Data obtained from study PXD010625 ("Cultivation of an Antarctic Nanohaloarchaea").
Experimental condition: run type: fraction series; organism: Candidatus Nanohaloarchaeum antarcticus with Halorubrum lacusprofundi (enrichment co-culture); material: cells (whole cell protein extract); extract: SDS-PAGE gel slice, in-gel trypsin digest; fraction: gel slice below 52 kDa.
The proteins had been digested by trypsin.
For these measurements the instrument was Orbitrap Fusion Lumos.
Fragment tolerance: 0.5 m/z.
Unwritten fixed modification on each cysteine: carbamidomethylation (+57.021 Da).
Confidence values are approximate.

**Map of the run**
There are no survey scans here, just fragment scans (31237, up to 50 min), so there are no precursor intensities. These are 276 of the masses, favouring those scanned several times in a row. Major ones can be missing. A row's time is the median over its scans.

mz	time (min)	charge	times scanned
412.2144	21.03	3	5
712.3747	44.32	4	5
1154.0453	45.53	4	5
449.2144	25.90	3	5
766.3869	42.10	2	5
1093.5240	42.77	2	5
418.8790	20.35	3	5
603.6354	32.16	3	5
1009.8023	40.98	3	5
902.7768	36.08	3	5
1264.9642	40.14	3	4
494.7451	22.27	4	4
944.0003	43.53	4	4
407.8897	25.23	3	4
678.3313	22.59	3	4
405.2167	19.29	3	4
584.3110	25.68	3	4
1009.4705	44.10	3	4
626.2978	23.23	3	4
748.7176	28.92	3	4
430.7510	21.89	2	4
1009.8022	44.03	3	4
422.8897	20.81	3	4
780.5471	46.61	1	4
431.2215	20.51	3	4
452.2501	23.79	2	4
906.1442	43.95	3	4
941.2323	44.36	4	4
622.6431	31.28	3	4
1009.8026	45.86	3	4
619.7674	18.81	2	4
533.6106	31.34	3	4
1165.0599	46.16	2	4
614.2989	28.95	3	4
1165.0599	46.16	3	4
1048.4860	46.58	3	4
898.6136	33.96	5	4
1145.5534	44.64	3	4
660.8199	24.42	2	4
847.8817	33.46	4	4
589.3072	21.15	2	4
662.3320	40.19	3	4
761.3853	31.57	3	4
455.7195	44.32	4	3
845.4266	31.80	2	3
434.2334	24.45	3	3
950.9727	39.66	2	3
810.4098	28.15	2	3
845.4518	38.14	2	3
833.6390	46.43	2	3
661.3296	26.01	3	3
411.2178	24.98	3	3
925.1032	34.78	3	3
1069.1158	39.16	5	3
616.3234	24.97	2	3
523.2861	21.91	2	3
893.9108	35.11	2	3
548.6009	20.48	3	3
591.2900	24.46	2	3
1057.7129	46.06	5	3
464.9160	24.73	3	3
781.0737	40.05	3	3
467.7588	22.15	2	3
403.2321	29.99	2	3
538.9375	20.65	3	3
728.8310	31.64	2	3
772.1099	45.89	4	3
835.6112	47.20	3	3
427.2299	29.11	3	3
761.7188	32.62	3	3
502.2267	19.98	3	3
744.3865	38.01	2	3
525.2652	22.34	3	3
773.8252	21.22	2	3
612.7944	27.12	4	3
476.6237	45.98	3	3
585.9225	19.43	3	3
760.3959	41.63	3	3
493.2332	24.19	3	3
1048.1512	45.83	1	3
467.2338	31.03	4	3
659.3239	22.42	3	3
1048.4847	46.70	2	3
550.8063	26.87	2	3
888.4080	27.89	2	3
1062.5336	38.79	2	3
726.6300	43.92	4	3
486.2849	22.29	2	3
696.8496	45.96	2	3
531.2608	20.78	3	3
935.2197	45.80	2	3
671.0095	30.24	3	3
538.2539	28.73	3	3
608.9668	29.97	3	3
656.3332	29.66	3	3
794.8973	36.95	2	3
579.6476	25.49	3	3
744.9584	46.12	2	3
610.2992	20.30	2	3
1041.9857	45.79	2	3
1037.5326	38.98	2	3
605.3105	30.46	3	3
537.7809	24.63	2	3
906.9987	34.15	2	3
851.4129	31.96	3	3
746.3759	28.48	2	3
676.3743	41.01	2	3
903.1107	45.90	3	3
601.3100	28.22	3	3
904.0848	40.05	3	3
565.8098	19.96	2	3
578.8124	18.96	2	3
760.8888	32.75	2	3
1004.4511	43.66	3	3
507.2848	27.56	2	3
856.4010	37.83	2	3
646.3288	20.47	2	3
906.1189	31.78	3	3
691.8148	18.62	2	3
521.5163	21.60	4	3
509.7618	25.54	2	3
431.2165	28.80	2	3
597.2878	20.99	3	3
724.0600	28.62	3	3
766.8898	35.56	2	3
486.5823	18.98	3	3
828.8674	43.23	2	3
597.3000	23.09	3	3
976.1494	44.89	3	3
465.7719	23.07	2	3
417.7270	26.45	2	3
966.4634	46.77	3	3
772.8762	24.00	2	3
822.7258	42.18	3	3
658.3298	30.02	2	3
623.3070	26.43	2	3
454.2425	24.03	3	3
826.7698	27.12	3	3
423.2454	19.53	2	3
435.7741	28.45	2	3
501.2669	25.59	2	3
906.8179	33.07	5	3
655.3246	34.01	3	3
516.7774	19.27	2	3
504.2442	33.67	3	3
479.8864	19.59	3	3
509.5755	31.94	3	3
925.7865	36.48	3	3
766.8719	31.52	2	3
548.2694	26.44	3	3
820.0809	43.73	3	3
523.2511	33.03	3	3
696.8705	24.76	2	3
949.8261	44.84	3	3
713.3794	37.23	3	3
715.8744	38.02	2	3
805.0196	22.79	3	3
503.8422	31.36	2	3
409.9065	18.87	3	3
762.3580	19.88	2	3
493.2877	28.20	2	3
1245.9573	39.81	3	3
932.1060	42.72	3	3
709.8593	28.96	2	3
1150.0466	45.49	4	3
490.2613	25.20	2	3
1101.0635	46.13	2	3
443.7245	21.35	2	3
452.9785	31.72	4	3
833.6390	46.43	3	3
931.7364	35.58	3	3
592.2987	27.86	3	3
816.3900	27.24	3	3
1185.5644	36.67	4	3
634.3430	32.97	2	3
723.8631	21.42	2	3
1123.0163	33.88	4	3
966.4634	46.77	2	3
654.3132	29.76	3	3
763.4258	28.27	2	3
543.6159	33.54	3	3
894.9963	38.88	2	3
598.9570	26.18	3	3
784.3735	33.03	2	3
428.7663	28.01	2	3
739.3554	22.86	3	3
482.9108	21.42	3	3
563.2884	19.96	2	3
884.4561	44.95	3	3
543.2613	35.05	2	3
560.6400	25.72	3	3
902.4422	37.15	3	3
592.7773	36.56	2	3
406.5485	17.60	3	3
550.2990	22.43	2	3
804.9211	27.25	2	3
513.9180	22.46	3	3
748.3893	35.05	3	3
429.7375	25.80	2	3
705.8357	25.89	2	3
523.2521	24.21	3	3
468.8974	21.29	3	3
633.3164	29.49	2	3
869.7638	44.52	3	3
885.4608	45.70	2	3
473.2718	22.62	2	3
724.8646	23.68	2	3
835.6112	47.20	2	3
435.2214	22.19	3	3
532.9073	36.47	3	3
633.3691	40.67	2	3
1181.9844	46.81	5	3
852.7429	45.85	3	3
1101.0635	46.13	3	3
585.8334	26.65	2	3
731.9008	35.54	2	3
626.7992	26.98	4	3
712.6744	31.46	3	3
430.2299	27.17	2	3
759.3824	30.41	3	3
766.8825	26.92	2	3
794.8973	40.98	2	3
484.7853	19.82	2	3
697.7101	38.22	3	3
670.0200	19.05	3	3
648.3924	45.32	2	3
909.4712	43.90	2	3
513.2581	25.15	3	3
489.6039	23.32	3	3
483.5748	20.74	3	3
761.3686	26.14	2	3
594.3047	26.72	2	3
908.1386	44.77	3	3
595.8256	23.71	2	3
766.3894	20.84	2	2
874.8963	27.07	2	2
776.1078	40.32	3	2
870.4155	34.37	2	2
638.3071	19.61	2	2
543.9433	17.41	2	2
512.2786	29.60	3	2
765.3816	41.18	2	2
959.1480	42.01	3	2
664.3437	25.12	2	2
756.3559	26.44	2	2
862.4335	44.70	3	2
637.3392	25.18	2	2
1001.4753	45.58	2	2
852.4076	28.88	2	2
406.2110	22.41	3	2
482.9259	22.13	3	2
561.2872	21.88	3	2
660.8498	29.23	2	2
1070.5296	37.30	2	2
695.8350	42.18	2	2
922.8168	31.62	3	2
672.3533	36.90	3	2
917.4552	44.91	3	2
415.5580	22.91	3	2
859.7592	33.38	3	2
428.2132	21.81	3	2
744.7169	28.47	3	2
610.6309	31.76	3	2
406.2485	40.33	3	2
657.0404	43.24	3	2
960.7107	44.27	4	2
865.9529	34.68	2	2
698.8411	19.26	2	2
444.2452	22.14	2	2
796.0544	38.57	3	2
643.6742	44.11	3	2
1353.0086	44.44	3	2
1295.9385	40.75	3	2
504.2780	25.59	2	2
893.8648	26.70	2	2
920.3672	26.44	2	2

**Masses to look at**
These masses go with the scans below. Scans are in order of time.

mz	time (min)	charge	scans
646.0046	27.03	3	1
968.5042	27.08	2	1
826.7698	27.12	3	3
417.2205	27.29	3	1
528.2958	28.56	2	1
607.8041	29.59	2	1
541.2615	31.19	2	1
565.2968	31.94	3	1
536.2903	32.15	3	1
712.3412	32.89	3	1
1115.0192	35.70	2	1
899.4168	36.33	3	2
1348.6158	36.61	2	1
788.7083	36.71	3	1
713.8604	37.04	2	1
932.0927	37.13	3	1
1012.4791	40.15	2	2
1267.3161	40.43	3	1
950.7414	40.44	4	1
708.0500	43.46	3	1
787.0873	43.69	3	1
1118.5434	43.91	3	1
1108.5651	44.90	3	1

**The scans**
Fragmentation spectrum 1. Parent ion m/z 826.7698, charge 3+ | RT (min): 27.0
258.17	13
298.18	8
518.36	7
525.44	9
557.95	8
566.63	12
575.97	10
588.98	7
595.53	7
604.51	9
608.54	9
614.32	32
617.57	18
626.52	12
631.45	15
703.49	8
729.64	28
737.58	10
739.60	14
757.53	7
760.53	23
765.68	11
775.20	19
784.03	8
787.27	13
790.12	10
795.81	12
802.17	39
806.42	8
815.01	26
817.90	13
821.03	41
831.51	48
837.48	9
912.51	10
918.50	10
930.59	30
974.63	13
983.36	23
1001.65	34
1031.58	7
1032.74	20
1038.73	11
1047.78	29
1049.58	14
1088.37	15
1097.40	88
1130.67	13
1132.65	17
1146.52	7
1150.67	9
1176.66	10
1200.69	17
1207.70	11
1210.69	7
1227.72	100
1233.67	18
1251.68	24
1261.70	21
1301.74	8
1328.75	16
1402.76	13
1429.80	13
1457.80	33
Best candidate: unassigned

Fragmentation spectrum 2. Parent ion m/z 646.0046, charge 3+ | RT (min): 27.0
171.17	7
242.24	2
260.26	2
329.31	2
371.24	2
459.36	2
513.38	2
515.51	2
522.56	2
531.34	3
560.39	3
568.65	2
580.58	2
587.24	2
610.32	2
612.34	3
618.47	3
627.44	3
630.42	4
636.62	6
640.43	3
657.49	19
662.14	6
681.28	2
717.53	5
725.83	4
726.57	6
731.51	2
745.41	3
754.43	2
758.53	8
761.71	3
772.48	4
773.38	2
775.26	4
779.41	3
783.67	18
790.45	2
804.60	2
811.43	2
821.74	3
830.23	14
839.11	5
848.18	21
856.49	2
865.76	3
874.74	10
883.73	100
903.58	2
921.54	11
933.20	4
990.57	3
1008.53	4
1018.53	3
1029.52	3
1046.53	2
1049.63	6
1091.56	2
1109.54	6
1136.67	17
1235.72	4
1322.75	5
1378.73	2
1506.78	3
Best candidate: AVAEDQSVSKYTPTAQLK
Confidence in the match: 99%
Next best: none found
Annotated peaks:
171.17	7	b2+
242.24	2	?
260.26	2	y2+
329.31	2	y6++
371.24	2	?
459.36	2	y4+
513.38	2	?
515.51	2	?
522.56	2	?
531.34	3	?
560.39	3	y5+
568.65	2	?
580.58	2	?
587.24	2	?
610.32	2	?
612.34	3	?
618.47	3	y11++
627.44	3	?
630.42	4	?
636.62	6	?
640.43	3	?
657.49	19	y6+
662.14	6	y12++
681.28	2	?
717.53	5	?
725.83	4	?
726.57	6	?
731.51	2	?
745.41	3	?
754.43	2	?
758.53	8	y7+
761.71	3	?
772.48	4	?
773.38	2	?
775.26	4	?
779.41	3	?
783.67	18	y14++
790.45	2	?
804.60	2	?
811.43	2	?
821.74	3	?
830.23	14	b16-H2O++
839.11	5	?
848.18	21	y15++
856.49	2	?
865.76	3	?
874.74	10	y16-H2O++
883.73	100	y16++
903.58	2	y8-H2O+
921.54	11	y8+
933.20	4	y17++
990.57	3	?
1008.53	4	?
1018.53	3	?
1029.52	3	?
1046.53	2	?
1049.63	6	y9+
1091.56	2	?
1109.54	6	?
1136.67	17	y10+
1235.72	4	y11+
1322.75	5	y12+
1378.73	2	?
1506.78	3	?

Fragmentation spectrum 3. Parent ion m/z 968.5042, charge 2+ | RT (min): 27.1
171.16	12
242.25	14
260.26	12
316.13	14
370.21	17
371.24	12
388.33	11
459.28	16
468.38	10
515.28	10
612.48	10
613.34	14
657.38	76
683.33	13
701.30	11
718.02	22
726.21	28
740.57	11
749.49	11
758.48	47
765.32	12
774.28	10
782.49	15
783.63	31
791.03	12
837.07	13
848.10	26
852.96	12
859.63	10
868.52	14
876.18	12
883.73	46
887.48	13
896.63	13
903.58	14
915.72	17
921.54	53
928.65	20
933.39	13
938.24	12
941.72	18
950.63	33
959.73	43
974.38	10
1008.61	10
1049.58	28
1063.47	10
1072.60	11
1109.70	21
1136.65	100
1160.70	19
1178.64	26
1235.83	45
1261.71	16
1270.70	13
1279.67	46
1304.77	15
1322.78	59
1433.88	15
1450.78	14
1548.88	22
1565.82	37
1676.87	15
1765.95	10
Same neutral mass as scan 2, at another charge and at about the same time. Recurring here: that scan's y8+, y9+, y10+, y11+, y12+, y14++, y15++ and y16++.
Best candidate: AVAEDQSVSKYTPTAQLK
Confidence in the match: 99%
Next best: none found
Annotated peaks:
171.16	12	b2+
242.25	14	b3+ or y2-H2O+
260.26	12	y2+
316.13	14	?
370.21	17	y3-H2O+
371.24	12	?
388.33	11	y3+
459.28	16	y4+
468.38	10	b5-H2O+
515.28	10	?
612.48	10	?
613.34	14	?
657.38	76	y6+
683.33	13	b7-H2O+
701.30	11	b7+
718.02	22	?
726.21	28	y13++
740.57	11	?
749.49	11	?
758.48	47	y7+
765.32	12	?
774.28	10	?
782.49	15	b8-H2O+
783.63	31	y14++
791.03	12	?
837.07	13	?
848.10	26	y15++
852.96	12	?
859.63	10	?
868.52	14	?
876.18	12	?
883.73	46	y16++
887.48	13	b9+
896.63	13	?
903.58	14	y8-H2O+
915.72	17	?
921.54	53	y8+
928.65	20	?
933.39	13	?
938.24	12	?
941.72	18	?
950.63	33	?
959.73	43	precursor-H2O++
974.38	10	?
1008.61	10	?
1049.58	28	y9+
1063.47	10	?
1072.60	11	?
1109.70	21	?
1136.65	100	y10+
1160.70	19	?
1178.64	26	b11+
1235.83	45	y11+
1261.71	16	b12-H2O+
1270.70	13	?
1279.67	46	b12+
1304.77	15	y12-H2O+
1322.78	59	y12+
1433.88	15	y13-NH3+
1450.78	14	y13+
1548.88	22	b15+
1565.82	37	y14+
1676.87	15	b16+
1765.95	10	y16+

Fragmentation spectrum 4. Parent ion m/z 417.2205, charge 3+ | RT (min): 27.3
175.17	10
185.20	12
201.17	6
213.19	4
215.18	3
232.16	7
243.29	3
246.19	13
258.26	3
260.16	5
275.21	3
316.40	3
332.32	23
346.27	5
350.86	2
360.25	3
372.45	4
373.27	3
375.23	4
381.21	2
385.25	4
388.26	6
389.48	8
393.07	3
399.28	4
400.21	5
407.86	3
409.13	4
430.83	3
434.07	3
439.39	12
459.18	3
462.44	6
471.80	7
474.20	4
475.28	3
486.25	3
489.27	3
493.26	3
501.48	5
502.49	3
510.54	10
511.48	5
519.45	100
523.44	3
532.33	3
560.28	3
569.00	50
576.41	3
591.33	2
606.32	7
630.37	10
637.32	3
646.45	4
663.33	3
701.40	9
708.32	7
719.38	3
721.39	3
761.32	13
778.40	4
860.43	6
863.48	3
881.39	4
Best candidate: IVCVDNFARR
Confidence in the match: 99%
Next best: none found
Annotated peaks:
175.17	10	y1+
185.20	12	a2+
201.17	6	?
213.19	4	b2+
215.18	3	?
232.16	7	?
243.29	3	?
246.19	13	?
258.26	3	?
260.16	5	?
275.21	3	?
316.40	3	?
332.32	23	y5++
346.27	5	?
350.86	2	?
360.25	3	?
372.45	4	?
373.27	3	?
375.23	4	?
381.21	2	?
385.25	4	?
388.26	6	?
389.48	8	y6++
393.07	3	?
399.28	4	?
400.21	5	?
407.86	3	?
409.13	4	?
430.83	3	?
434.07	3	?
439.39	12	y7++
459.18	3	?
462.44	6	?
471.80	7	?
474.20	4	?
475.28	3	?
486.25	3	?
489.27	3	?
493.26	3	?
501.48	5	?
502.49	3	?
510.54	10	y8-H2O++
511.48	5	?
519.45	100	y8++
523.44	3	?
532.33	3	?
560.28	3	?
569.00	50	y9++
576.41	3	?
591.33	2	?
606.32	7	?
630.37	10	?
637.32	3	?
646.45	4	?
663.33	3	y5+
701.40	9	b6+
708.32	7	?
719.38	3	?
721.39	3	?
761.32	13	y6-NH3+
778.40	4	y6+
860.43	6	?
863.48	3	?
881.39	4	?

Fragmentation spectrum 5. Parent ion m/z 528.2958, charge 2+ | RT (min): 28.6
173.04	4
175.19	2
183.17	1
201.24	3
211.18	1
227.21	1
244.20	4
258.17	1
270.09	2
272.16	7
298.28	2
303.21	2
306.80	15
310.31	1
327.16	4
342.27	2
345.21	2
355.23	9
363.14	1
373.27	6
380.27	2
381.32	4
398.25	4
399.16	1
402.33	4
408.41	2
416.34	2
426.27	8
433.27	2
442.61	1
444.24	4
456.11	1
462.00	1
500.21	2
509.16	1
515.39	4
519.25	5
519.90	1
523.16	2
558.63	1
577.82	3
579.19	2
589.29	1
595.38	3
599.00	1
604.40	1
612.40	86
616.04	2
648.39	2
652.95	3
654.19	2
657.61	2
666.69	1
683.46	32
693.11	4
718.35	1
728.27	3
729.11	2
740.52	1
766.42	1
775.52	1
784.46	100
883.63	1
Best candidate: DGVTAPIVGAR
Confidence in the match: 99%
Next best: none found
Annotated peaks:
173.04	4	b2+
175.19	2	?
183.17	1	?
201.24	3	?
211.18	1	?
227.21	1	?
244.20	4	a3+
258.17	1	?
270.09	2	?
272.16	7	b3+
298.28	2	?
303.21	2	y3+
306.80	15	y6++
310.31	1	?
327.16	4	?
342.27	2	y7++
345.21	2	?
355.23	9	b4-H2O+
363.14	1	?
373.27	6	b4+
380.27	2	?
381.32	4	?
398.25	4	?
399.16	1	?
402.33	4	y4+
408.41	2	?
416.34	2	a5+
426.27	8	b5-H2O+
433.27	2	?
442.61	1	?
444.24	4	b5+
456.11	1	?
462.00	1	?
500.21	2	?
509.16	1	?
515.39	4	y5+
519.25	5	?
519.90	1	?
523.16	2	?
558.63	1	?
577.82	3	?
579.19	2	?
589.29	1	?
595.38	3	y6-NH3+
599.00	1	?
604.40	1	?
612.40	86	y6+
616.04	2	?
648.39	2	?
652.95	3	?
654.19	2	?
657.61	2	?
666.69	1	?
683.46	32	y7+
693.11	4	?
718.35	1	?
728.27	3	?
729.11	2	?
740.52	1	?
766.42	1	?
775.52	1	?
784.46	100	y8+
883.63	1	?

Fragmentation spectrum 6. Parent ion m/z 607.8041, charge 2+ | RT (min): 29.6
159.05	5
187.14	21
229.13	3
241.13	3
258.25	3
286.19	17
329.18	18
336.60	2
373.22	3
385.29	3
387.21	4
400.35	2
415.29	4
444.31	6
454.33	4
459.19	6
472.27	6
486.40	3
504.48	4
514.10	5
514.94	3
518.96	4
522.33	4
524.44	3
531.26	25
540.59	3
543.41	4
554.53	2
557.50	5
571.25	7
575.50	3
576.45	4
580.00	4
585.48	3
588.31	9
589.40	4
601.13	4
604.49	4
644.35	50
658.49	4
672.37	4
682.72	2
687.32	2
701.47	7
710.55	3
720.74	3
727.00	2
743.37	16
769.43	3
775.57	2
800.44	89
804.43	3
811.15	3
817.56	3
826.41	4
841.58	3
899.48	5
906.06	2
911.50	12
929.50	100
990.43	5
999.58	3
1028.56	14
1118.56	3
Best candidate: DAVEGVLSDGPR
Confidence in the match: 99%
Next best: none found
Annotated peaks:
159.05	5	a2+
187.14	21	b2+
229.13	3	?
241.13	3	?
258.25	3	a3+
286.19	17	b3+
329.18	18	y3+
336.60	2	?
373.22	3	?
385.29	3	?
387.21	4	a4+
400.35	2	?
415.29	4	b4+
444.31	6	?
454.33	4	b5-H2O+
459.19	6	?
472.27	6	b5+
486.40	3	?
504.48	4	?
514.10	5	?
514.94	3	?
518.96	4	?
522.33	4	?
524.44	3	?
531.26	25	y5+
540.59	3	?
543.41	4	?
554.53	2	?
557.50	5	?
571.25	7	b6+
575.50	3	?
576.45	4	?
580.00	4	?
585.48	3	?
588.31	9	?
589.40	4	?
601.13	4	?
604.49	4	?
644.35	50	y6+
658.49	4	?
672.37	4	?
682.72	2	?
687.32	2	?
701.47	7	?
710.55	3	?
720.74	3	?
727.00	2	?
743.37	16	y7+
769.43	3	?
775.57	2	?
800.44	89	y8+
804.43	3	?
811.15	3	?
817.56	3	?
826.41	4	?
841.58	3	?
899.48	5	?
906.06	2	?
911.50	12	y9-H2O+
929.50	100	y9+
990.43	5	?
999.58	3	?
1028.56	14	y10+
1118.56	3	?

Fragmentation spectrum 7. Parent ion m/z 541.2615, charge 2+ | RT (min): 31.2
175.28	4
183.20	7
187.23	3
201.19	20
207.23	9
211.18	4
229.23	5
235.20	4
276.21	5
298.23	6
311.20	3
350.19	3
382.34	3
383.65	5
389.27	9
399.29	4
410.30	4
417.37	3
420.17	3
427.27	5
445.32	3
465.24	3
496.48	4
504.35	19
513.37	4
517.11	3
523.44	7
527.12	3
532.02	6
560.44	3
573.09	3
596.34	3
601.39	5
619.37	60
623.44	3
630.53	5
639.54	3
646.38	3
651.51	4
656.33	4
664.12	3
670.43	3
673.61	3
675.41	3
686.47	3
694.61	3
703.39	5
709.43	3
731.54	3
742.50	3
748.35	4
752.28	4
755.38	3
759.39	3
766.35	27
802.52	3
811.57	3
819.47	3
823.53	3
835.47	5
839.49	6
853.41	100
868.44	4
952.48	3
Best candidate: EVSFDDLTR
Confidence in the match: 99%
Next best: none found
Annotated peaks:
175.28	4	y1+
183.20	7	?
187.23	3	?
201.19	20	a2+
207.23	9	?
211.18	4	b2-H2O+
229.23	5	b2+
235.20	4	?
276.21	5	y2+
298.23	6	b3-H2O+
311.20	3	?
350.19	3	?
382.34	3	?
383.65	5	?
389.27	9	y3+
399.29	4	?
410.30	4	?
417.37	3	?
420.17	3	?
427.27	5	?
445.32	3	b4-H2O+
465.24	3	?
496.48	4	?
504.35	19	y4+
513.37	4	?
517.11	3	?
523.44	7	?
527.12	3	?
532.02	6	?
560.44	3	?
573.09	3	?
596.34	3	?
601.39	5	y5-H2O+
619.37	60	y5+
623.44	3	?
630.53	5	?
639.54	3	?
646.38	3	?
651.51	4	?
656.33	4	?
664.12	3	?
670.43	3	?
673.61	3	?
675.41	3	?
686.47	3	?
694.61	3	?
703.39	5	?
709.43	3	?
731.54	3	?
742.50	3	?
748.35	4	y6-H2O+
752.28	4	?
755.38	3	?
759.39	3	?
766.35	27	y6+
802.52	3	?
811.57	3	?
819.47	3	?
823.53	3	?
835.47	5	y7-H2O+
839.49	6	?
853.41	100	y7+
868.44	4	?
952.48	3	y8+

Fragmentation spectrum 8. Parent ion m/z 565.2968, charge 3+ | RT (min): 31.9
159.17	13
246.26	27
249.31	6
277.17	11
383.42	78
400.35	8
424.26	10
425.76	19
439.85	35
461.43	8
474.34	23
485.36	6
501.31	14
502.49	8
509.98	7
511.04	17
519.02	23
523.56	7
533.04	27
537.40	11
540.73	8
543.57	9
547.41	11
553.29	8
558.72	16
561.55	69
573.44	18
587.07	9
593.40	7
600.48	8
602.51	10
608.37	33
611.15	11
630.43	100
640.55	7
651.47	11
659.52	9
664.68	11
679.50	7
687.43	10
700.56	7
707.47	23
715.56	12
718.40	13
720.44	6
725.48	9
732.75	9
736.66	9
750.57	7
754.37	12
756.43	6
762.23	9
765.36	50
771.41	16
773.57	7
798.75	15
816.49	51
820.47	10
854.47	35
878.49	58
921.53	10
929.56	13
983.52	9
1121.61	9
Best candidate: AVREHGDLWGVLDAR
Confidence in the match: 99%
Next best: none found
Annotated peaks:
159.17	13	imm W
246.26	27	y2+
249.31	6	?
277.17	11	?
383.42	78	b7++
400.35	8	?
424.26	10	?
425.76	19	?
439.85	35	b8++
461.43	8	?
474.34	23	y4+
485.36	6	?
501.31	14	?
502.49	8	?
509.98	7	?
511.04	17	?
519.02	23	?
523.56	7	?
533.04	27	b9++
537.40	11	?
540.73	8	?
543.57	9	?
547.41	11	?
553.29	8	?
558.72	16	?
561.55	69	b10++
573.44	18	y5+
587.07	9	?
593.40	7	b5+
600.48	8	?
602.51	10	?
608.37	33	?
611.15	11	b11++ or y11-H2O++
630.43	100	y6+
640.55	7	?
651.47	11	?
659.52	9	?
664.68	11	?
679.50	7	?
687.43	10	?
700.56	7	?
707.47	23	?
715.56	12	?
718.40	13	?
720.44	6	?
725.48	9	?
732.75	9	?
736.66	9	?
750.57	7	?
754.37	12	?
756.43	6	?
762.23	9	?
765.36	50	b7+
771.41	16	?
773.57	7	?
798.75	15	?
816.49	51	y7+
820.47	10	?
854.47	35	?
878.49	58	b8+
921.53	10	?
929.56	13	y8+
983.52	9	?
1121.61	9	b10+

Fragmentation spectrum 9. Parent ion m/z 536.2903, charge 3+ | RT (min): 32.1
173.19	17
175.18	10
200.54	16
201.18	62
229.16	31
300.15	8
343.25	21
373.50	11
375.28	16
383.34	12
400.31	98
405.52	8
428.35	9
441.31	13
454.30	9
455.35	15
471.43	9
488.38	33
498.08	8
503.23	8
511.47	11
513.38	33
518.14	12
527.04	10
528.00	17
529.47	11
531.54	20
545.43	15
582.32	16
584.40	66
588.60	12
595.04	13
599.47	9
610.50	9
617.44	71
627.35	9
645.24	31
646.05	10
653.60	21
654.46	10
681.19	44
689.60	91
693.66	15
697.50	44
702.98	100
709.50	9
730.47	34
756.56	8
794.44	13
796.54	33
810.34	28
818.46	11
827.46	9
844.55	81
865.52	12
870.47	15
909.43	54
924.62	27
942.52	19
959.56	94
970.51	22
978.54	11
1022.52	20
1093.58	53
Best candidate: DLAMNHQVLALPAGR picked at isotope +1
Confidence in the match: 99%
Next best: none found
Annotated peaks:
173.19	17	?
175.18	10	y1+
200.54	16	?
201.18	62	a2+
229.16	31	b2+
300.15	8	b3+
343.25	21	?
373.50	11	?
375.28	16	?
383.34	12	?
400.31	98	y4+
405.52	8	b7++
428.35	9	?
441.31	13	?
454.30	9	?
455.35	15	b8++
471.43	9	?
488.38	33	?
498.08	8	y14+++
503.23	8	?
511.47	11	?
513.38	33	y5+
518.14	12	?
527.04	10	?
528.00	17	?
529.47	11	?
531.54	20	y10++
545.43	15	b5+
582.32	16	?
584.40	66	y6+
588.60	12	y11++
595.04	13	b11-H2O++
599.47	9	?
610.50	9	?
617.44	71	?
627.35	9	?
645.24	31	?
646.05	10	?
653.60	21	?
654.46	10	?
681.19	44	?
689.60	91	y13++
693.66	15	?
697.50	44	y7+
702.98	100	?
709.50	9	?
730.47	34	?
756.56	8	?
794.44	13	?
796.54	33	y8+
810.34	28	b7+
818.46	11	?
827.46	9	?
844.55	81	?
865.52	12	?
870.47	15	?
909.43	54	b8+
924.62	27	y9+
942.52	19	?
959.56	94	?
970.51	22	?
978.54	11	?
1022.52	20	b9+
1093.58	53	b10+

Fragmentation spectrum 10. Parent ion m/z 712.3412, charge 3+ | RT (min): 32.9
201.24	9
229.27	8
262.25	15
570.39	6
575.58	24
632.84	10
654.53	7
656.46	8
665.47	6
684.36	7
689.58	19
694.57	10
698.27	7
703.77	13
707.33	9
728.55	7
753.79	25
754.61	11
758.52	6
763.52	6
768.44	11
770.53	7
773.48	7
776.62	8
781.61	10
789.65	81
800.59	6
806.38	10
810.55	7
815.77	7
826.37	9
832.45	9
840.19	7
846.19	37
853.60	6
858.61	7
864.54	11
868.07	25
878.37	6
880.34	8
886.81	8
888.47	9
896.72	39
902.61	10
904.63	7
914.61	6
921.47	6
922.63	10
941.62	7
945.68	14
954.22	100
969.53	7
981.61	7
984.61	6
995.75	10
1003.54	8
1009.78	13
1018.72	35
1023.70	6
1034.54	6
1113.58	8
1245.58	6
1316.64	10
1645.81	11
Best candidate: VEDTLAEIDERLGTESDSR
Confidence in the match: 99%
Next best: none found
Annotated peaks:
201.24	9	a2+
229.27	8	b2+
262.25	15	y2+
570.39	6	?
575.58	24	y10++
632.84	10	y11++
654.53	7	?
656.46	8	?
665.47	6	?
684.36	7	?
689.58	19	y12++
694.57	10	y6+
698.27	7	?
703.77	13	?
707.33	9	?
728.55	7	?
753.79	25	y13++
754.61	11	?
758.52	6	b7+
763.52	6	?
768.44	11	?
770.53	7	?
773.48	7	?
776.62	8	?
781.61	10	?
789.65	81	y14++
800.59	6	?
806.38	10	?
810.55	7	?
815.77	7	?
826.37	9	?
832.45	9	?
840.19	7	?
846.19	37	y15++
853.60	6	b8-H2O+
858.61	7	?
864.54	11	y8+
868.07	25	?
878.37	6	?
880.34	8	b16++
886.81	8	?
888.47	9	?
896.72	39	y16++
902.61	10	?
904.63	7	?
914.61	6	?
921.47	6	?
922.63	10	?
941.62	7	?
945.68	14	?
954.22	100	y17++
969.53	7	?
981.61	7	?
984.61	6	?
995.75	10	?
1003.54	8	y9-NH3+
1009.78	13	y18-H2O++
1018.72	35	y18++
1023.70	6	?
1034.54	6	?
1113.58	8	?
1245.58	6	?
1316.64	10	?
1645.81	11	?

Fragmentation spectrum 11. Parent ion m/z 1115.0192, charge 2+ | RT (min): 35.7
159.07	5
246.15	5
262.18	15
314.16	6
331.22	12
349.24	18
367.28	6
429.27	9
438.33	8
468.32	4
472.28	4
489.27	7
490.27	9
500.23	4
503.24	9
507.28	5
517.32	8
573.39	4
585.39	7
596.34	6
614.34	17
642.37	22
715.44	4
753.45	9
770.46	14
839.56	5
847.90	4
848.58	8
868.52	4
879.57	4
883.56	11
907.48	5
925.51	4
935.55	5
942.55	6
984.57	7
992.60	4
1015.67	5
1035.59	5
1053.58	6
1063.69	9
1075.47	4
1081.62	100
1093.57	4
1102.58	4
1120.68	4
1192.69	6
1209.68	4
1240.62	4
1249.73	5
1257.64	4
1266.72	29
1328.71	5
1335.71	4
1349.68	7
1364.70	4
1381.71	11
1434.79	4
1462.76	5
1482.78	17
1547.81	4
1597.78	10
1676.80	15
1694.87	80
Best candidate: FNSWPDTDGQPTLQGFAGYK
Confidence in the match: 99%
Next best: none found
Annotated peaks:
159.07	5	imm W
246.15	5	?
262.18	15	b2+
314.16	6	?
331.22	12	b3-H2O+
349.24	18	b3+
367.28	6	y3+
429.27	9	?
438.33	8	y4+
468.32	4	?
472.28	4	?
489.27	7	?
490.27	9	?
500.23	4	?
503.24	9	?
507.28	5	a4+
517.32	8	b4-H2O+
573.39	4	?
585.39	7	y5+
596.34	6	y11-H2O++
614.34	17	b5-H2O+
642.37	22	y6+
715.44	4	?
753.45	9	y7-NH3+
770.46	14	y7+
839.56	5	?
847.90	4	y16++
848.58	8	?
868.52	4	?
879.57	4	?
883.56	11	y8+
907.48	5	?
925.51	4	?
935.55	5	a8+
942.55	6	?
984.57	7	y9+
992.60	4	a9+
1015.67	5	?
1035.59	5	?
1053.58	6	?
1063.69	9	y10-H2O+
1075.47	4	?
1081.62	100	y10+
1093.57	4	?
1102.58	4	?
1120.68	4	?
1192.69	6	y11-NH3+
1209.68	4	y11+
1240.62	4	?
1249.73	5	y12-NH3+
1257.64	4	?
1266.72	29	y12+
1328.71	5	b12-H2O+
1335.71	4	?
1349.68	7	?
1364.70	4	y13-NH3+
1381.71	11	y13+
1434.79	4	?
1462.76	5	?
1482.78	17	y14+
1547.81	4	?
1597.78	10	y15+
1676.80	15	y16-H2O+
1694.87	80	y16+

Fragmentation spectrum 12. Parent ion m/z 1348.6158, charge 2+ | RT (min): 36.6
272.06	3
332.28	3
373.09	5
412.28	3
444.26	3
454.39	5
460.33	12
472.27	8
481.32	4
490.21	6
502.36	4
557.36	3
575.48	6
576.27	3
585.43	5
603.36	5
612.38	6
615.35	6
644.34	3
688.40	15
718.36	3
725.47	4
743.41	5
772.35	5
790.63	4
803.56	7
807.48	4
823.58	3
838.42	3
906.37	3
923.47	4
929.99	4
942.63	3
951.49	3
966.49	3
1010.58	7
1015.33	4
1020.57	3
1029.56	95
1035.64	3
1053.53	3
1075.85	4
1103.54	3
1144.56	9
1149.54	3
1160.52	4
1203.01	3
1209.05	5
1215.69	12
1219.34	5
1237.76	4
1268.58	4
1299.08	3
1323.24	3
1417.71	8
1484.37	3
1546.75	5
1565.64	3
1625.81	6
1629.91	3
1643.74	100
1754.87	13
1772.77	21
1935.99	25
Best candidate: TAVSMLSAYEPESDADPEDLDATLR
Confidence in the match: 99%
Next best: none found
Annotated peaks:
272.06	3	b3+
332.28	3	?
373.09	5	?
412.28	3	?
444.26	3	?
454.39	5	?
460.33	12	y4+
472.27	8	b5-H2O+
481.32	4	?
490.21	6	b5+
502.36	4	?
557.36	3	y5-H2O+
575.48	6	?
576.27	3	?
585.43	5	b6-H2O+
603.36	5	b6+
612.38	6	?
615.35	6	?
644.34	3	?
688.40	15	y6+
718.36	3	?
725.47	4	?
743.41	5	b8-H2O+
772.35	5	?
790.63	4	?
803.56	7	y7+
807.48	4	?
823.58	3	?
838.42	3	?
906.37	3	b9-H2O+
923.47	4	?
929.99	4	?
942.63	3	?
951.49	3	?
966.49	3	?
1010.58	7	?
1015.33	4	?
1020.57	3	?
1029.56	95	y9+
1035.64	3	b10-H2O+
1053.53	3	b10+
1075.85	4	?
1103.54	3	?
1144.56	9	y10+
1149.54	3	?
1160.52	4	?
1203.01	3	?
1209.05	5	?
1215.69	12	y11+
1219.34	5	?
1237.76	4	?
1268.58	4	?
1299.08	3	?
1323.24	3	?
1417.71	8	y13+
1484.37	3	?
1546.75	5	y14+
1565.64	3	?
1625.81	6	y15-H2O+
1629.91	3	?
1643.74	100	y15+
1754.87	13	y16-H2O+
1772.77	21	y16+
1935.99	25	y17+

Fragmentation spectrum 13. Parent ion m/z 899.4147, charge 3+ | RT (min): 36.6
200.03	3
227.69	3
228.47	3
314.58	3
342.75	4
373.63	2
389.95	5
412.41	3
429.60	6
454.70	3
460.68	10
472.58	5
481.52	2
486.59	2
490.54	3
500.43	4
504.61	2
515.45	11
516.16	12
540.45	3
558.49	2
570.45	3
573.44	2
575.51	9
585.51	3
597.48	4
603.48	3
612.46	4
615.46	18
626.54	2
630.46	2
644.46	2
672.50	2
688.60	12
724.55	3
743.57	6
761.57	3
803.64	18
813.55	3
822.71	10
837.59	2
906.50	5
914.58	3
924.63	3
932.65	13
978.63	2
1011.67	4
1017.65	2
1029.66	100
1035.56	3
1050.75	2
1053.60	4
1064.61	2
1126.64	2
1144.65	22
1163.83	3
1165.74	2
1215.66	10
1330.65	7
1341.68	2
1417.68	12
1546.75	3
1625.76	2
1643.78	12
Same neutral mass as scan 12, at another charge and at about the same time. The peaks in common include scan 12's y6+, y7+, y9+, y10+, y11+, y13+, y14+ and y15+.
Best candidate: TAVSMLSAYEPESDADPEDLDATLR
Confidence in the match: 99%
Next best: none found
Annotated peaks:
200.03	3	?
227.69	3	?
228.47	3	?
314.58	3	?
342.75	4	?
373.63	2	?
389.95	5	?
412.41	3	?
429.60	6	?
454.70	3	?
460.68	10	y4+
472.58	5	?
481.52	2	?
486.59	2	?
490.54	3	b5+
500.43	4	?
504.61	2	?
515.45	11	y9++
516.16	12	?
540.45	3	?
558.49	2	y5-NH3+
570.45	3	?
573.44	2	?
575.51	9	y5+
585.51	3	b6-H2O+
597.48	4	?
603.48	3	b6+
612.46	4	?
615.46	18	?
626.54	2	?
630.46	2	?
644.46	2	?
672.50	2	b7-H2O+
688.60	12	y6+
724.55	3	?
743.57	6	b8-H2O+
761.57	3	b8+
803.64	18	y7+
813.55	3	?
822.71	10	y15++
837.59	2	?
906.50	5	b9-H2O+
914.58	3	y8-H2O+
924.63	3	b9+
932.65	13	y8+
978.63	2	?
1011.67	4	y9-H2O+
1017.65	2	?
1029.66	100	y9+
1035.56	3	b10-H2O+
1050.75	2	?
1053.60	4	b10+
1064.61	2	?
1126.64	2	y10-H2O+
1144.65	22	y10+
1163.83	3	?
1165.74	2	?
1215.66	10	y11+
1330.65	7	y12+
1341.68	2	?
1417.68	12	y13+
1546.75	3	y14+
1625.76	2	?
1643.78	12	y15+

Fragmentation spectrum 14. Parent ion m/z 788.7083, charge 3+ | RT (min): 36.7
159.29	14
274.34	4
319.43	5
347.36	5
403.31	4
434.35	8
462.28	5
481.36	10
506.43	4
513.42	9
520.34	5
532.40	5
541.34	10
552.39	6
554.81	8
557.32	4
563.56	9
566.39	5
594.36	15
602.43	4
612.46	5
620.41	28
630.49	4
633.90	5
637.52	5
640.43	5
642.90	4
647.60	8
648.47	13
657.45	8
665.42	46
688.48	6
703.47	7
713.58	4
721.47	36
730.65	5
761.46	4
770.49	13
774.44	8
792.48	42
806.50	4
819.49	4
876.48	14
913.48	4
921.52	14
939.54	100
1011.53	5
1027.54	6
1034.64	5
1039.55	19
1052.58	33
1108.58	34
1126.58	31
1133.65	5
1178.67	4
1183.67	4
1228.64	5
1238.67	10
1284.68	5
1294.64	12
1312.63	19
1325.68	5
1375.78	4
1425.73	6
Best candidate: LDHDIAPGGYSWIFATGEDTAK
Confidence in the match: 99%
Next best: none found
Annotated peaks:
159.29	14	imm W
274.34	4	?
319.43	5	y3+
347.36	5	?
403.31	4	?
434.35	8	y4+
462.28	5	?
481.36	10	b4+
506.43	4	?
513.42	9	?
520.34	5	b10++
532.40	5	?
541.34	10	?
552.39	6	?
554.81	8	b11-H2O++
557.32	4	?
563.56	9	y5+ or b11++
566.39	5	a5+
594.36	15	b5+
602.43	4	y6-H2O+
612.46	5	?
620.41	28	y6+
630.49	4	?
633.90	5	?
637.52	5	?
640.43	5	?
642.90	4	?
647.60	8	?
648.47	13	?
657.45	8	?
665.42	46	b6+
688.48	6	?
703.47	7	y7-H2O+
713.58	4	b13++
721.47	36	y7+
730.65	5	?
761.46	4	?
770.49	13	?
774.44	8	y8-H2O+
792.48	42	y8+
806.50	4	?
819.49	4	b8+
876.48	14	b9+
913.48	4	?
921.52	14	y9-H2O+
939.54	100	y9+
1011.53	5	?
1027.54	6	?
1034.64	5	y10-H2O+
1039.55	19	b10+
1052.58	33	y10+
1108.58	34	b11-H2O+
1126.58	31	?
1133.65	5	?
1178.67	4	?
1183.67	4	?
1228.64	5	?
1238.67	10	y11+
1284.68	5	?
1294.64	12	b12-H2O+
1312.63	19	b12+
1325.68	5	y12+
1375.78	4	?
1425.73	6	b13+

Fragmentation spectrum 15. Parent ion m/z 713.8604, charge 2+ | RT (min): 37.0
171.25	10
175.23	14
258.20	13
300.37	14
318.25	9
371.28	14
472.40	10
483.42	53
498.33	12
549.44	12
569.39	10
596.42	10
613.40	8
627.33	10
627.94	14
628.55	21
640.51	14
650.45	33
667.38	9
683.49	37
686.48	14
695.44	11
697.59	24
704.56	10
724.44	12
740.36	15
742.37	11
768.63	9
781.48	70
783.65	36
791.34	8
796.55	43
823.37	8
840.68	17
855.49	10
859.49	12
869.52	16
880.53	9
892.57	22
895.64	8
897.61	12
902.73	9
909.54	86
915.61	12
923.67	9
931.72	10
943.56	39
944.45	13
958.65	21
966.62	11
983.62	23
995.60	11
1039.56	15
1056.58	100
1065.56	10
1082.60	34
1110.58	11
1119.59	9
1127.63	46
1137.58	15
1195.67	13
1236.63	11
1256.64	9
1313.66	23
Best candidate: LGEAFQMTNFIR
Confidence in the match: 95%
Next best: none found
Annotated peaks:
171.25	10	b2+
175.23	14	y1+
258.20	13	?
300.37	14	b3+
318.25	9	?
371.28	14	b4+
472.40	10	?
483.42	53	?
498.33	12	?
549.44	12	y4+
569.39	10	?
596.42	10	?
613.40	8	?
627.33	10	?
627.94	14	?
628.55	21	?
640.51	14	?
650.45	33	y5+
667.38	9	?
683.49	37	?
686.48	14	?
695.44	11	?
697.59	24	?
704.56	10	?
724.44	12	?
740.36	15	?
742.37	11	?
768.63	9	?
781.48	70	y6+
783.65	36	?
791.34	8	?
796.55	43	?
823.37	8	?
840.68	17	?
855.49	10	?
859.49	12	?
869.52	16	?
880.53	9	?
892.57	22	?
895.64	8	?
897.61	12	?
902.73	9	?
909.54	86	y7+
915.61	12	?
923.67	9	?
931.72	10	?
943.56	39	?
944.45	13	?
958.65	21	?
966.62	11	?
983.62	23	?
995.60	11	?
1039.56	15	y8-NH3+
1056.58	100	y8+
1065.56	10	?
1082.60	34	?
1110.58	11	y9-NH3+
1119.59	9	?
1127.63	46	y9+
1137.58	15	?
1195.67	13	?
1236.63	11	?
1256.64	9	y10+
1313.66	23	y11+

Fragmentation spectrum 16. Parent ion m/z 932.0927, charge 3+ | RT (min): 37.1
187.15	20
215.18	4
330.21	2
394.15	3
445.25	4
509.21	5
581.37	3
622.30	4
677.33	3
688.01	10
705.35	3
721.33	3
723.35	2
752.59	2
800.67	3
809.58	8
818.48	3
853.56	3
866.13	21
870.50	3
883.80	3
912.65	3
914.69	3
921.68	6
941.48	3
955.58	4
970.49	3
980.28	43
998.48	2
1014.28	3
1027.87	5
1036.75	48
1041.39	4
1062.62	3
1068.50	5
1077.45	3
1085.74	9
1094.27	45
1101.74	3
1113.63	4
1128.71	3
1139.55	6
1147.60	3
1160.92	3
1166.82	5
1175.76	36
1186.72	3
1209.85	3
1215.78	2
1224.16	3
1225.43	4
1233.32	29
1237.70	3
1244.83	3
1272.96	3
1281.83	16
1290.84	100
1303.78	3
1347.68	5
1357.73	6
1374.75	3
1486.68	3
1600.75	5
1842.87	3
Best candidate: TIDDYDLVELNEAFASQCEYSRR
Confidence in the match: 99%
Next best: none found
Annotated peaks:
187.15	20	a2+
215.18	4	b2+
330.21	2	b3+
394.15	3	?
445.25	4	b4+
509.21	5	?
581.37	3	y4+
622.30	4	?
677.33	3	?
688.01	10	y11++
705.35	3	b6-H2O+
721.33	3	?
723.35	2	b6+
752.59	2	y12++
800.67	3	?
809.58	8	y13++
818.48	3	b7-H2O+
853.56	3	?
866.13	21	y14++
870.50	3	y6+
883.80	3	?
912.65	3	?
914.69	3	?
921.68	6	?
941.48	3	?
955.58	4	?
970.49	3	?
980.28	43	y16++
998.48	2	y7+
1014.28	3	?
1027.87	5	?
1036.75	48	y17++
1041.39	4	?
1062.62	3	?
1068.50	5	y8-NH3+
1077.45	3	?
1085.74	9	y18-NH3++ or y8+
1094.27	45	y18++
1101.74	3	?
1113.63	4	?
1128.71	3	?
1139.55	6	y9-NH3+
1147.60	3	?
1160.92	3	?
1166.82	5	?
1175.76	36	y19++
1186.72	3	?
1209.85	3	?
1215.78	2	?
1224.16	3	?
1225.43	4	?
1233.32	29	y20++
1237.70	3	?
1244.83	3	?
1272.96	3	?
1281.83	16	y21-H2O++
1290.84	100	y21++
1303.78	3	y10+
1347.68	5	?
1357.73	6	?
1374.75	3	y11+
1486.68	3	y12-NH3+
1600.75	5	?
1842.87	3	?

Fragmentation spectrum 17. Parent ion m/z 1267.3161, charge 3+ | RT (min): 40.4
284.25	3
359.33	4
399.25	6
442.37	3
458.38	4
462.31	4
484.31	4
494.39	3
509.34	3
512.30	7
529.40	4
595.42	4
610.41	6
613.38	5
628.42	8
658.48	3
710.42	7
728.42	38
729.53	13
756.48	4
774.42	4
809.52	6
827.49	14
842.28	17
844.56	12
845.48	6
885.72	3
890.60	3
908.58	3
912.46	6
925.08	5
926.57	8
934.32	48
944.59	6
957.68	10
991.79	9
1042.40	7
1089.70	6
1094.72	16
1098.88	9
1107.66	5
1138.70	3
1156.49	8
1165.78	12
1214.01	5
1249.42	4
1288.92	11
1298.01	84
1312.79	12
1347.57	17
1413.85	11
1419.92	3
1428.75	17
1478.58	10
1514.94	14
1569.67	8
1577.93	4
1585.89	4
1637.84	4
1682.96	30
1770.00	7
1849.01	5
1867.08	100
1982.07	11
Best candidate: TGSITSVQAVYVPADDLTDPSPATTFAHLDATVVLAR
Confidence in the match: 99%
Next best: none found
Annotated peaks:
284.25	3	?
359.33	4	?
399.25	6	?
442.37	3	b5-H2O+
458.38	4	y4+
462.31	4	?
484.31	4	?
494.39	3	?
509.34	3	?
512.30	7	?
529.40	4	b6-H2O+
595.42	4	?
610.41	6	?
613.38	5	?
628.42	8	b7-H2O+
658.48	3	y6+
710.42	7	?
728.42	38	?
729.53	13	y7+
756.48	4	b8-H2O+
774.42	4	b8+
809.52	6	y23+++
827.49	14	b9-H2O+ or y8-NH3+
842.28	17	y16++
844.56	12	y8+
845.48	6	?
885.72	3	y17++
890.60	3	?
908.58	3	?
912.46	6	?
925.08	5	y18-H2O++
926.57	8	b10-H2O+
934.32	48	y18++
944.59	6	b10+
957.68	10	y9+
991.79	9	y19++
1042.40	7	y20++
1089.70	6	?
1094.72	16	y10+
1098.88	9	y21++
1107.66	5	b11+
1138.70	3	?
1156.49	8	?
1165.78	12	y11+
1214.01	5	?
1249.42	4	y24++
1288.92	11	y25-H2O++
1298.01	84	y25++
1312.79	12	y12+
1347.57	17	y26++
1413.85	11	y13+
1419.92	3	y27-H2O++
1428.75	17	y27++
1478.58	10	y28++
1514.94	14	y14+
1569.67	8	?
1577.93	4	y30++
1585.89	4	y15+
1637.84	4	?
1682.96	30	y16+
1770.00	7	y17+
1849.01	5	y18-H2O+
1867.08	100	y18+
1982.07	11	y19+

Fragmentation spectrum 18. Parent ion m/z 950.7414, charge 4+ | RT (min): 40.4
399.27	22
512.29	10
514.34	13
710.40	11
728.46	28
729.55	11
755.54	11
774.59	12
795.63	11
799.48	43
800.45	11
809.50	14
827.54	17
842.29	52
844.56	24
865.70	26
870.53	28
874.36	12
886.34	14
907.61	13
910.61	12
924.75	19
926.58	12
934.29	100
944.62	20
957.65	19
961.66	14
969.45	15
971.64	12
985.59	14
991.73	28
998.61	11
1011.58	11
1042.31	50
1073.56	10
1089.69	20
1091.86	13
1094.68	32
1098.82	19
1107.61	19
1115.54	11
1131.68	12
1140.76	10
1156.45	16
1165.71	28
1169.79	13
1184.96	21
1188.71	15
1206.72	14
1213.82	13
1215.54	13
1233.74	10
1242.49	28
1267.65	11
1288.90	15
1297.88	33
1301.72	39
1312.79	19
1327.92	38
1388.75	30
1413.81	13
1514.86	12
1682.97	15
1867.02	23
Same neutral mass as scan 17, in a different charge state and at about the same time. Shared peaks include scan 17's y16++, y18+, y18++, y19++, y20++, y21++, y23+++ and y25++.
Best candidate: TGSITSVQAVYVPADDLTDPSPATTFAHLDATVVLAR
Confidence in the match: 99%
Next best: none found
Annotated peaks:
399.27	22	?
512.29	10	?
514.34	13	?
710.40	11	?
728.46	28	?
729.55	11	y7+
755.54	11	?
774.59	12	b8+
795.63	11	?
799.48	43	?
800.45	11	?
809.50	14	y23+++
827.54	17	y8-NH3+ or b9-H2O+
842.29	52	y16++
844.56	24	y8+
865.70	26	y25+++
870.53	28	?
874.36	12	?
886.34	14	?
907.61	13	?
910.61	12	?
924.75	19	?
926.58	12	b10-H2O+
934.29	100	y18++
944.62	20	b10+
957.65	19	y9+
961.66	14	?
969.45	15	?
971.64	12	?
985.59	14	?
991.73	28	y19++
998.61	11	?
1011.58	11	?
1042.31	50	y20++
1073.56	10	?
1089.69	20	b11-H2O+ or y21-H2O++
1091.86	13	?
1094.68	32	y10+
1098.82	19	y21++
1107.61	19	b11+
1115.54	11	?
1131.68	12	?
1140.76	10	?
1156.45	16	y22++
1165.71	28	y11+
1169.79	13	?
1184.96	21	?
1188.71	15	b12-H2O+
1206.72	14	b12+
1213.82	13	y23++
1215.54	13	?
1233.74	10	y36+++
1242.49	28	?
1267.65	11	?
1288.90	15	?
1297.88	33	y25++
1301.72	39	?
1312.79	19	y12+
1327.92	38	?
1388.75	30	?
1413.81	13	y13+
1514.86	12	y14+
1682.97	15	y16+
1867.02	23	y18+

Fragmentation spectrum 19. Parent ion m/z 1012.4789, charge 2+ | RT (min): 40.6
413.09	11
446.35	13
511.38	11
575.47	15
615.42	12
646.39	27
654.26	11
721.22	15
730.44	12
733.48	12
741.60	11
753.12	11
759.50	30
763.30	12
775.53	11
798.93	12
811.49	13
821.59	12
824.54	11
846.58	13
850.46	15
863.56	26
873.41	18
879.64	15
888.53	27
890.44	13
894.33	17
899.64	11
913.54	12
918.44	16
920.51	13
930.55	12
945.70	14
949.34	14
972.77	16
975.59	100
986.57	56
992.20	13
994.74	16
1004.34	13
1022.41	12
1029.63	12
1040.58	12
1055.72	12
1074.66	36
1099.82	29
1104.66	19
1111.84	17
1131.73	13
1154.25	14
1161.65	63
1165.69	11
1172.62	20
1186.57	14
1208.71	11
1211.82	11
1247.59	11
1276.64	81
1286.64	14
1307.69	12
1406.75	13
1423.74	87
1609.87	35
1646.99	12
Best candidate: LGEDGEFDSVSELAESLAR
Confidence in the match: 99%
Next best: none found
Annotated peaks:
413.09	11	?
446.35	13	y4+
511.38	11	?
575.47	15	y5+
615.42	12	?
646.39	27	y6+
654.26	11	?
721.22	15	?
730.44	12	b7-H2O+
733.48	12	?
741.60	11	?
753.12	11	?
759.50	30	y7+
763.30	12	?
775.53	11	?
798.93	12	?
811.49	13	?
821.59	12	?
824.54	11	?
846.58	13	?
850.46	15	?
863.56	26	?
873.41	18	?
879.64	15	?
888.53	27	y8+
890.44	13	?
894.33	17	?
899.64	11	?
913.54	12	?
918.44	16	?
920.51	13	?
930.55	12	?
945.70	14	?
949.34	14	?
972.77	16	?
975.59	100	y9+
986.57	56	?
992.20	13	?
994.74	16	?
1004.34	13	?
1022.41	12	?
1029.63	12	?
1040.58	12	?
1055.72	12	?
1074.66	36	y10+
1099.82	29	?
1104.66	19	?
1111.84	17	?
1131.73	13	?
1154.25	14	?
1161.65	63	y11+
1165.69	11	?
1172.62	20	?
1186.57	14	?
1208.71	11	?
1211.82	11	?
1247.59	11	b12-H2O+
1276.64	81	y12+
1286.64	14	?
1307.69	12	?
1406.75	13	y13-NH3+
1423.74	87	y13+
1609.87	35	y15+
1646.99	12	?

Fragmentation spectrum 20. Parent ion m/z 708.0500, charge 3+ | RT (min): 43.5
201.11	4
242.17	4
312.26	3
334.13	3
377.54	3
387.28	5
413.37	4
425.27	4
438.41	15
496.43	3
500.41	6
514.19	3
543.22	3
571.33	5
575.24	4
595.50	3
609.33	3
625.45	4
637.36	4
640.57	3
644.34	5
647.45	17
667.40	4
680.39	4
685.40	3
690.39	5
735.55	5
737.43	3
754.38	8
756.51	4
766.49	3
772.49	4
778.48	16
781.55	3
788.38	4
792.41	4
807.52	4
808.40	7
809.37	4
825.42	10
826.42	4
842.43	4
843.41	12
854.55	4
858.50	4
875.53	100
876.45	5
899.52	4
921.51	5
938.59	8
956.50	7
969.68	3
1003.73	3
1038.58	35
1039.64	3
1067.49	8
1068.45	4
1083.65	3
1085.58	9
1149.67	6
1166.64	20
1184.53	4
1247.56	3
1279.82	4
Best candidate: ETVLQNSALQYPMFLVLR
Confidence in the match: 99%
Next best: none found
Annotated peaks:
201.11	4	?
242.17	4	?
312.26	3	b3-H2O+
334.13	3	?
377.54	3	?
387.28	5	y3+
413.37	4	?
425.27	4	b4-H2O+
438.41	15	y7++
496.43	3	?
500.41	6	y4+
514.19	3	?
543.22	3	?
571.33	5	b5+
575.24	4	?
595.50	3	?
609.33	3	?
625.45	4	?
637.36	4	?
640.57	3	y10++
644.34	5	?
647.45	17	y5+
667.40	4	?
680.39	4	?
685.40	3	b6+
690.39	5	?
735.55	5	?
737.43	3	?
754.38	8	b7-H2O+
756.51	4	?
766.49	3	?
772.49	4	b7+
778.48	16	y6+
781.55	3	?
788.38	4	?
792.41	4	?
807.52	4	?
808.40	7	?
809.37	4	?
825.42	10	b8-H2O+
826.42	4	?
842.43	4	?
843.41	12	b8+
854.55	4	?
858.50	4	y7-NH3+
875.53	100	y7+
876.45	5	y7+ isotope
899.52	4	?
921.51	5	?
938.59	8	?
956.50	7	b9+
969.68	3	?
1003.73	3	?
1038.58	35	y8+
1039.64	3	y8+ isotope
1067.49	8	b10-NH3+
1068.45	4	b10-NH3+ isotope
1083.65	3	?
1085.58	9	?
1149.67	6	y9-NH3+
1166.64	20	y9+
1184.53	4	?
1247.56	3	b11+
1279.82	4	y10+

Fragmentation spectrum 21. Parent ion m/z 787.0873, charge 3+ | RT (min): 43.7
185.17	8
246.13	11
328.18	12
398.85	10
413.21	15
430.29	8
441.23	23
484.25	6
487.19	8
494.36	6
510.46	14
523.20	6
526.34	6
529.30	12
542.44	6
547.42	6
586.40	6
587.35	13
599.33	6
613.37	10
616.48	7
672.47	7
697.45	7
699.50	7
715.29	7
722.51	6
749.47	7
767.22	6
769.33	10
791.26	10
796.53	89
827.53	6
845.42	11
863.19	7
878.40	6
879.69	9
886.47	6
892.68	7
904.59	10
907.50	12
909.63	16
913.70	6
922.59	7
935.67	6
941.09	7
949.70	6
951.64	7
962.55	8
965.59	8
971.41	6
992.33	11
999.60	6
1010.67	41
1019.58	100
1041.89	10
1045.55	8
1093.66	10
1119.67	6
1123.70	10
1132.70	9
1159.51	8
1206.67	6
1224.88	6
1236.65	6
Best candidate: unidentified

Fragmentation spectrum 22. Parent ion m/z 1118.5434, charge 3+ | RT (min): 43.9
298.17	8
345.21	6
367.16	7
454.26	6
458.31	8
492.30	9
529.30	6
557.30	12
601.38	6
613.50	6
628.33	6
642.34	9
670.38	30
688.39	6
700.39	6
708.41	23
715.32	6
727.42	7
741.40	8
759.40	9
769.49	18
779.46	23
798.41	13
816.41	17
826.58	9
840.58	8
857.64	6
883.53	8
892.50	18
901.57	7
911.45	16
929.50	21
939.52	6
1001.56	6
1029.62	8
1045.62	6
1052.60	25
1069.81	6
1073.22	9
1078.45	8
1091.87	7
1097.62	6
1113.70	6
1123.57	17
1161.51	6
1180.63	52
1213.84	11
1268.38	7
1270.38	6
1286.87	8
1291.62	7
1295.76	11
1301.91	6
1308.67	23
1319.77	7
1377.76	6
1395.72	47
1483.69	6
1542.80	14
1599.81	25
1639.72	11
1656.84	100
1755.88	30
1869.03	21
Best candidate: AVETATDAGIPAECVLVGGFSQGACLASEFVAR
Confidence in the match: 99%
Next best: none found
Annotated peaks:
298.17	8	?
345.21	6	y3+
367.16	7	?
454.26	6	b5-H2O+
458.31	8	?
492.30	9	y4+
529.30	6	?
557.30	12	?
601.38	6	?
613.50	6	?
628.33	6	?
642.34	9	?
670.38	30	b7-H2O+
688.39	6	b7+
700.39	6	?
708.41	23	y6+
715.32	6	?
727.42	7	?
741.40	8	b8-H2O+
759.40	9	b8+
769.49	18	?
779.46	23	y7+
798.41	13	b9-H2O+
816.41	17	b9+
826.58	9	?
840.58	8	b17-H2O++
857.64	6	?
883.53	8	?
892.50	18	y8+
901.57	7	a10+
911.45	16	b10-H2O+
929.50	21	b10+
939.52	6	?
1001.56	6	?
1029.62	8	?
1045.62	6	?
1052.60	25	y9+
1069.81	6	?
1073.22	9	?
1078.45	8	?
1091.87	7	?
1097.62	6	b12+
1113.70	6	?
1123.57	17	y10+
1161.51	6	?
1180.63	52	y11+
1213.84	11	?
1268.38	7	?
1270.38	6	?
1286.87	8	?
1291.62	7	y12-NH3+
1295.76	11	?
1301.91	6	?
1308.67	23	y12+
1319.77	7	?
1377.76	6	y13-H2O+
1395.72	47	y13+
1483.69	6	?
1542.80	14	y14+
1599.81	25	y15+
1639.72	11	y16-NH3+
1656.84	100	y16+
1755.88	30	y17+
1869.03	21	y18+

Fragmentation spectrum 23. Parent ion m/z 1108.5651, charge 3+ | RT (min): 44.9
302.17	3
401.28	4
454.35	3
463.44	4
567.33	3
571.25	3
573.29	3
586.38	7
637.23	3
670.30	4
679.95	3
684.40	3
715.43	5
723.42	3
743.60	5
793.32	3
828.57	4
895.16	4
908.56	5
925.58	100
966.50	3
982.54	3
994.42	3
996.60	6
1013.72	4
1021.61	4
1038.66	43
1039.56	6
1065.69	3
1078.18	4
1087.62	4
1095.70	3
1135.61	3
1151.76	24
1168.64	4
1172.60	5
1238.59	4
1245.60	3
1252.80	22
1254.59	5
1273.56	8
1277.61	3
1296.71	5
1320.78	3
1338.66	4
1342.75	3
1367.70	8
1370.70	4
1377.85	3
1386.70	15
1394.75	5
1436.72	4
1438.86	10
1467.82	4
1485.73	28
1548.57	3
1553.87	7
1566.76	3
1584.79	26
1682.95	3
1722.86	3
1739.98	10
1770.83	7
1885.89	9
Best candidate: FAETAAEEADHTIVVGEDWTIIPLENLIAR
Confidence in the match: 99%
Next best: none found
Annotated peaks:
302.17	3	?
401.28	4	?
454.35	3	y4-H2O+
463.44	4	y8++
567.33	3	?
571.25	3	?
573.29	3	b6-H2O+
586.38	7	y5+
637.23	3	?
670.30	4	?
679.95	3	?
684.40	3	?
715.43	5	y6+
723.42	3	?
743.60	5	?
793.32	3	?
828.57	4	y7+
895.16	4	?
908.56	5	y8-NH3+
925.58	100	y8+
966.50	3	?
982.54	3	?
994.42	3	?
996.60	6	?
1013.72	4	?
1021.61	4	y9-NH3+
1038.66	43	y9+
1039.56	6	y9+ isotope
1065.69	3	?
1078.18	4	?
1087.62	4	?
1095.70	3	?
1135.61	3	?
1151.76	24	y10+
1168.64	4	?
1172.60	5	b11+
1238.59	4	?
1245.60	3	a12+
1252.80	22	y11+
1254.59	5	?
1273.56	8	b12+
1277.61	3	?
1296.71	5	?
1320.78	3	?
1338.66	4	?
1342.75	3	?
1367.70	8	y24++
1370.70	4	?
1377.85	3	?
1386.70	15	b13+
1394.75	5	?
1436.72	4	?
1438.86	10	y12+
1467.82	4	?
1485.73	28	b14+
1548.57	3	?
1553.87	7	y13+
1566.76	3	?
1584.79	26	b15+
1682.95	3	y14+
1722.86	3	?
1739.98	10	y15+
1770.83	7	b17+
1885.89	9	b18+

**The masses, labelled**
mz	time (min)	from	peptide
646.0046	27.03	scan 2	AVAEDQSVSKYTPTAQLK
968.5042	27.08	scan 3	AVAEDQSVSKYTPTAQLK
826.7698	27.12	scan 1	not assigned
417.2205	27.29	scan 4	IVCVDNFARR
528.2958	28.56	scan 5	DGVTAPIVGAR
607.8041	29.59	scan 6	DAVEGVLSDGPR
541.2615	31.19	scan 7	EVSFDDLTR
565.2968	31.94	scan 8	AVREHGDLWGVLDAR
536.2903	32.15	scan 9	DLAMNHQVLALPAGR picked at isotope +1
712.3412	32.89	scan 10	VEDTLAEIDERLGTESDSR
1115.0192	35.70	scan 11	FNSWPDTDGQPTLQGFAGYK
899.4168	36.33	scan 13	TAVSMLSAYEPESDADPEDLDATLR
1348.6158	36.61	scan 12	TAVSMLSAYEPESDADPEDLDATLR
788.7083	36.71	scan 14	LDHDIAPGGYSWIFATGEDTAK
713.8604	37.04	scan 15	LGEAFQMTNFIR
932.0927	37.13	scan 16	TIDDYDLVELNEAFASQCEYSRR
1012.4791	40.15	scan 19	LGEDGEFDSVSELAESLAR
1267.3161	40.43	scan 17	TGSITSVQAVYVPADDLTDPSPATTFAHLDATVVLAR
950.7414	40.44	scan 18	TGSITSVQAVYVPADDLTDPSPATTFAHLDATVVLAR
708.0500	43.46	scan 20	ETVLQNSALQYPMFLVLR
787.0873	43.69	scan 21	not assigned
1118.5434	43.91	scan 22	AVETATDAGIPAECVLVGGFSQGACLASEFVAR
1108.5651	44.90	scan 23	FAETAAEEADHTIVVGEDWTIIPLENLIAR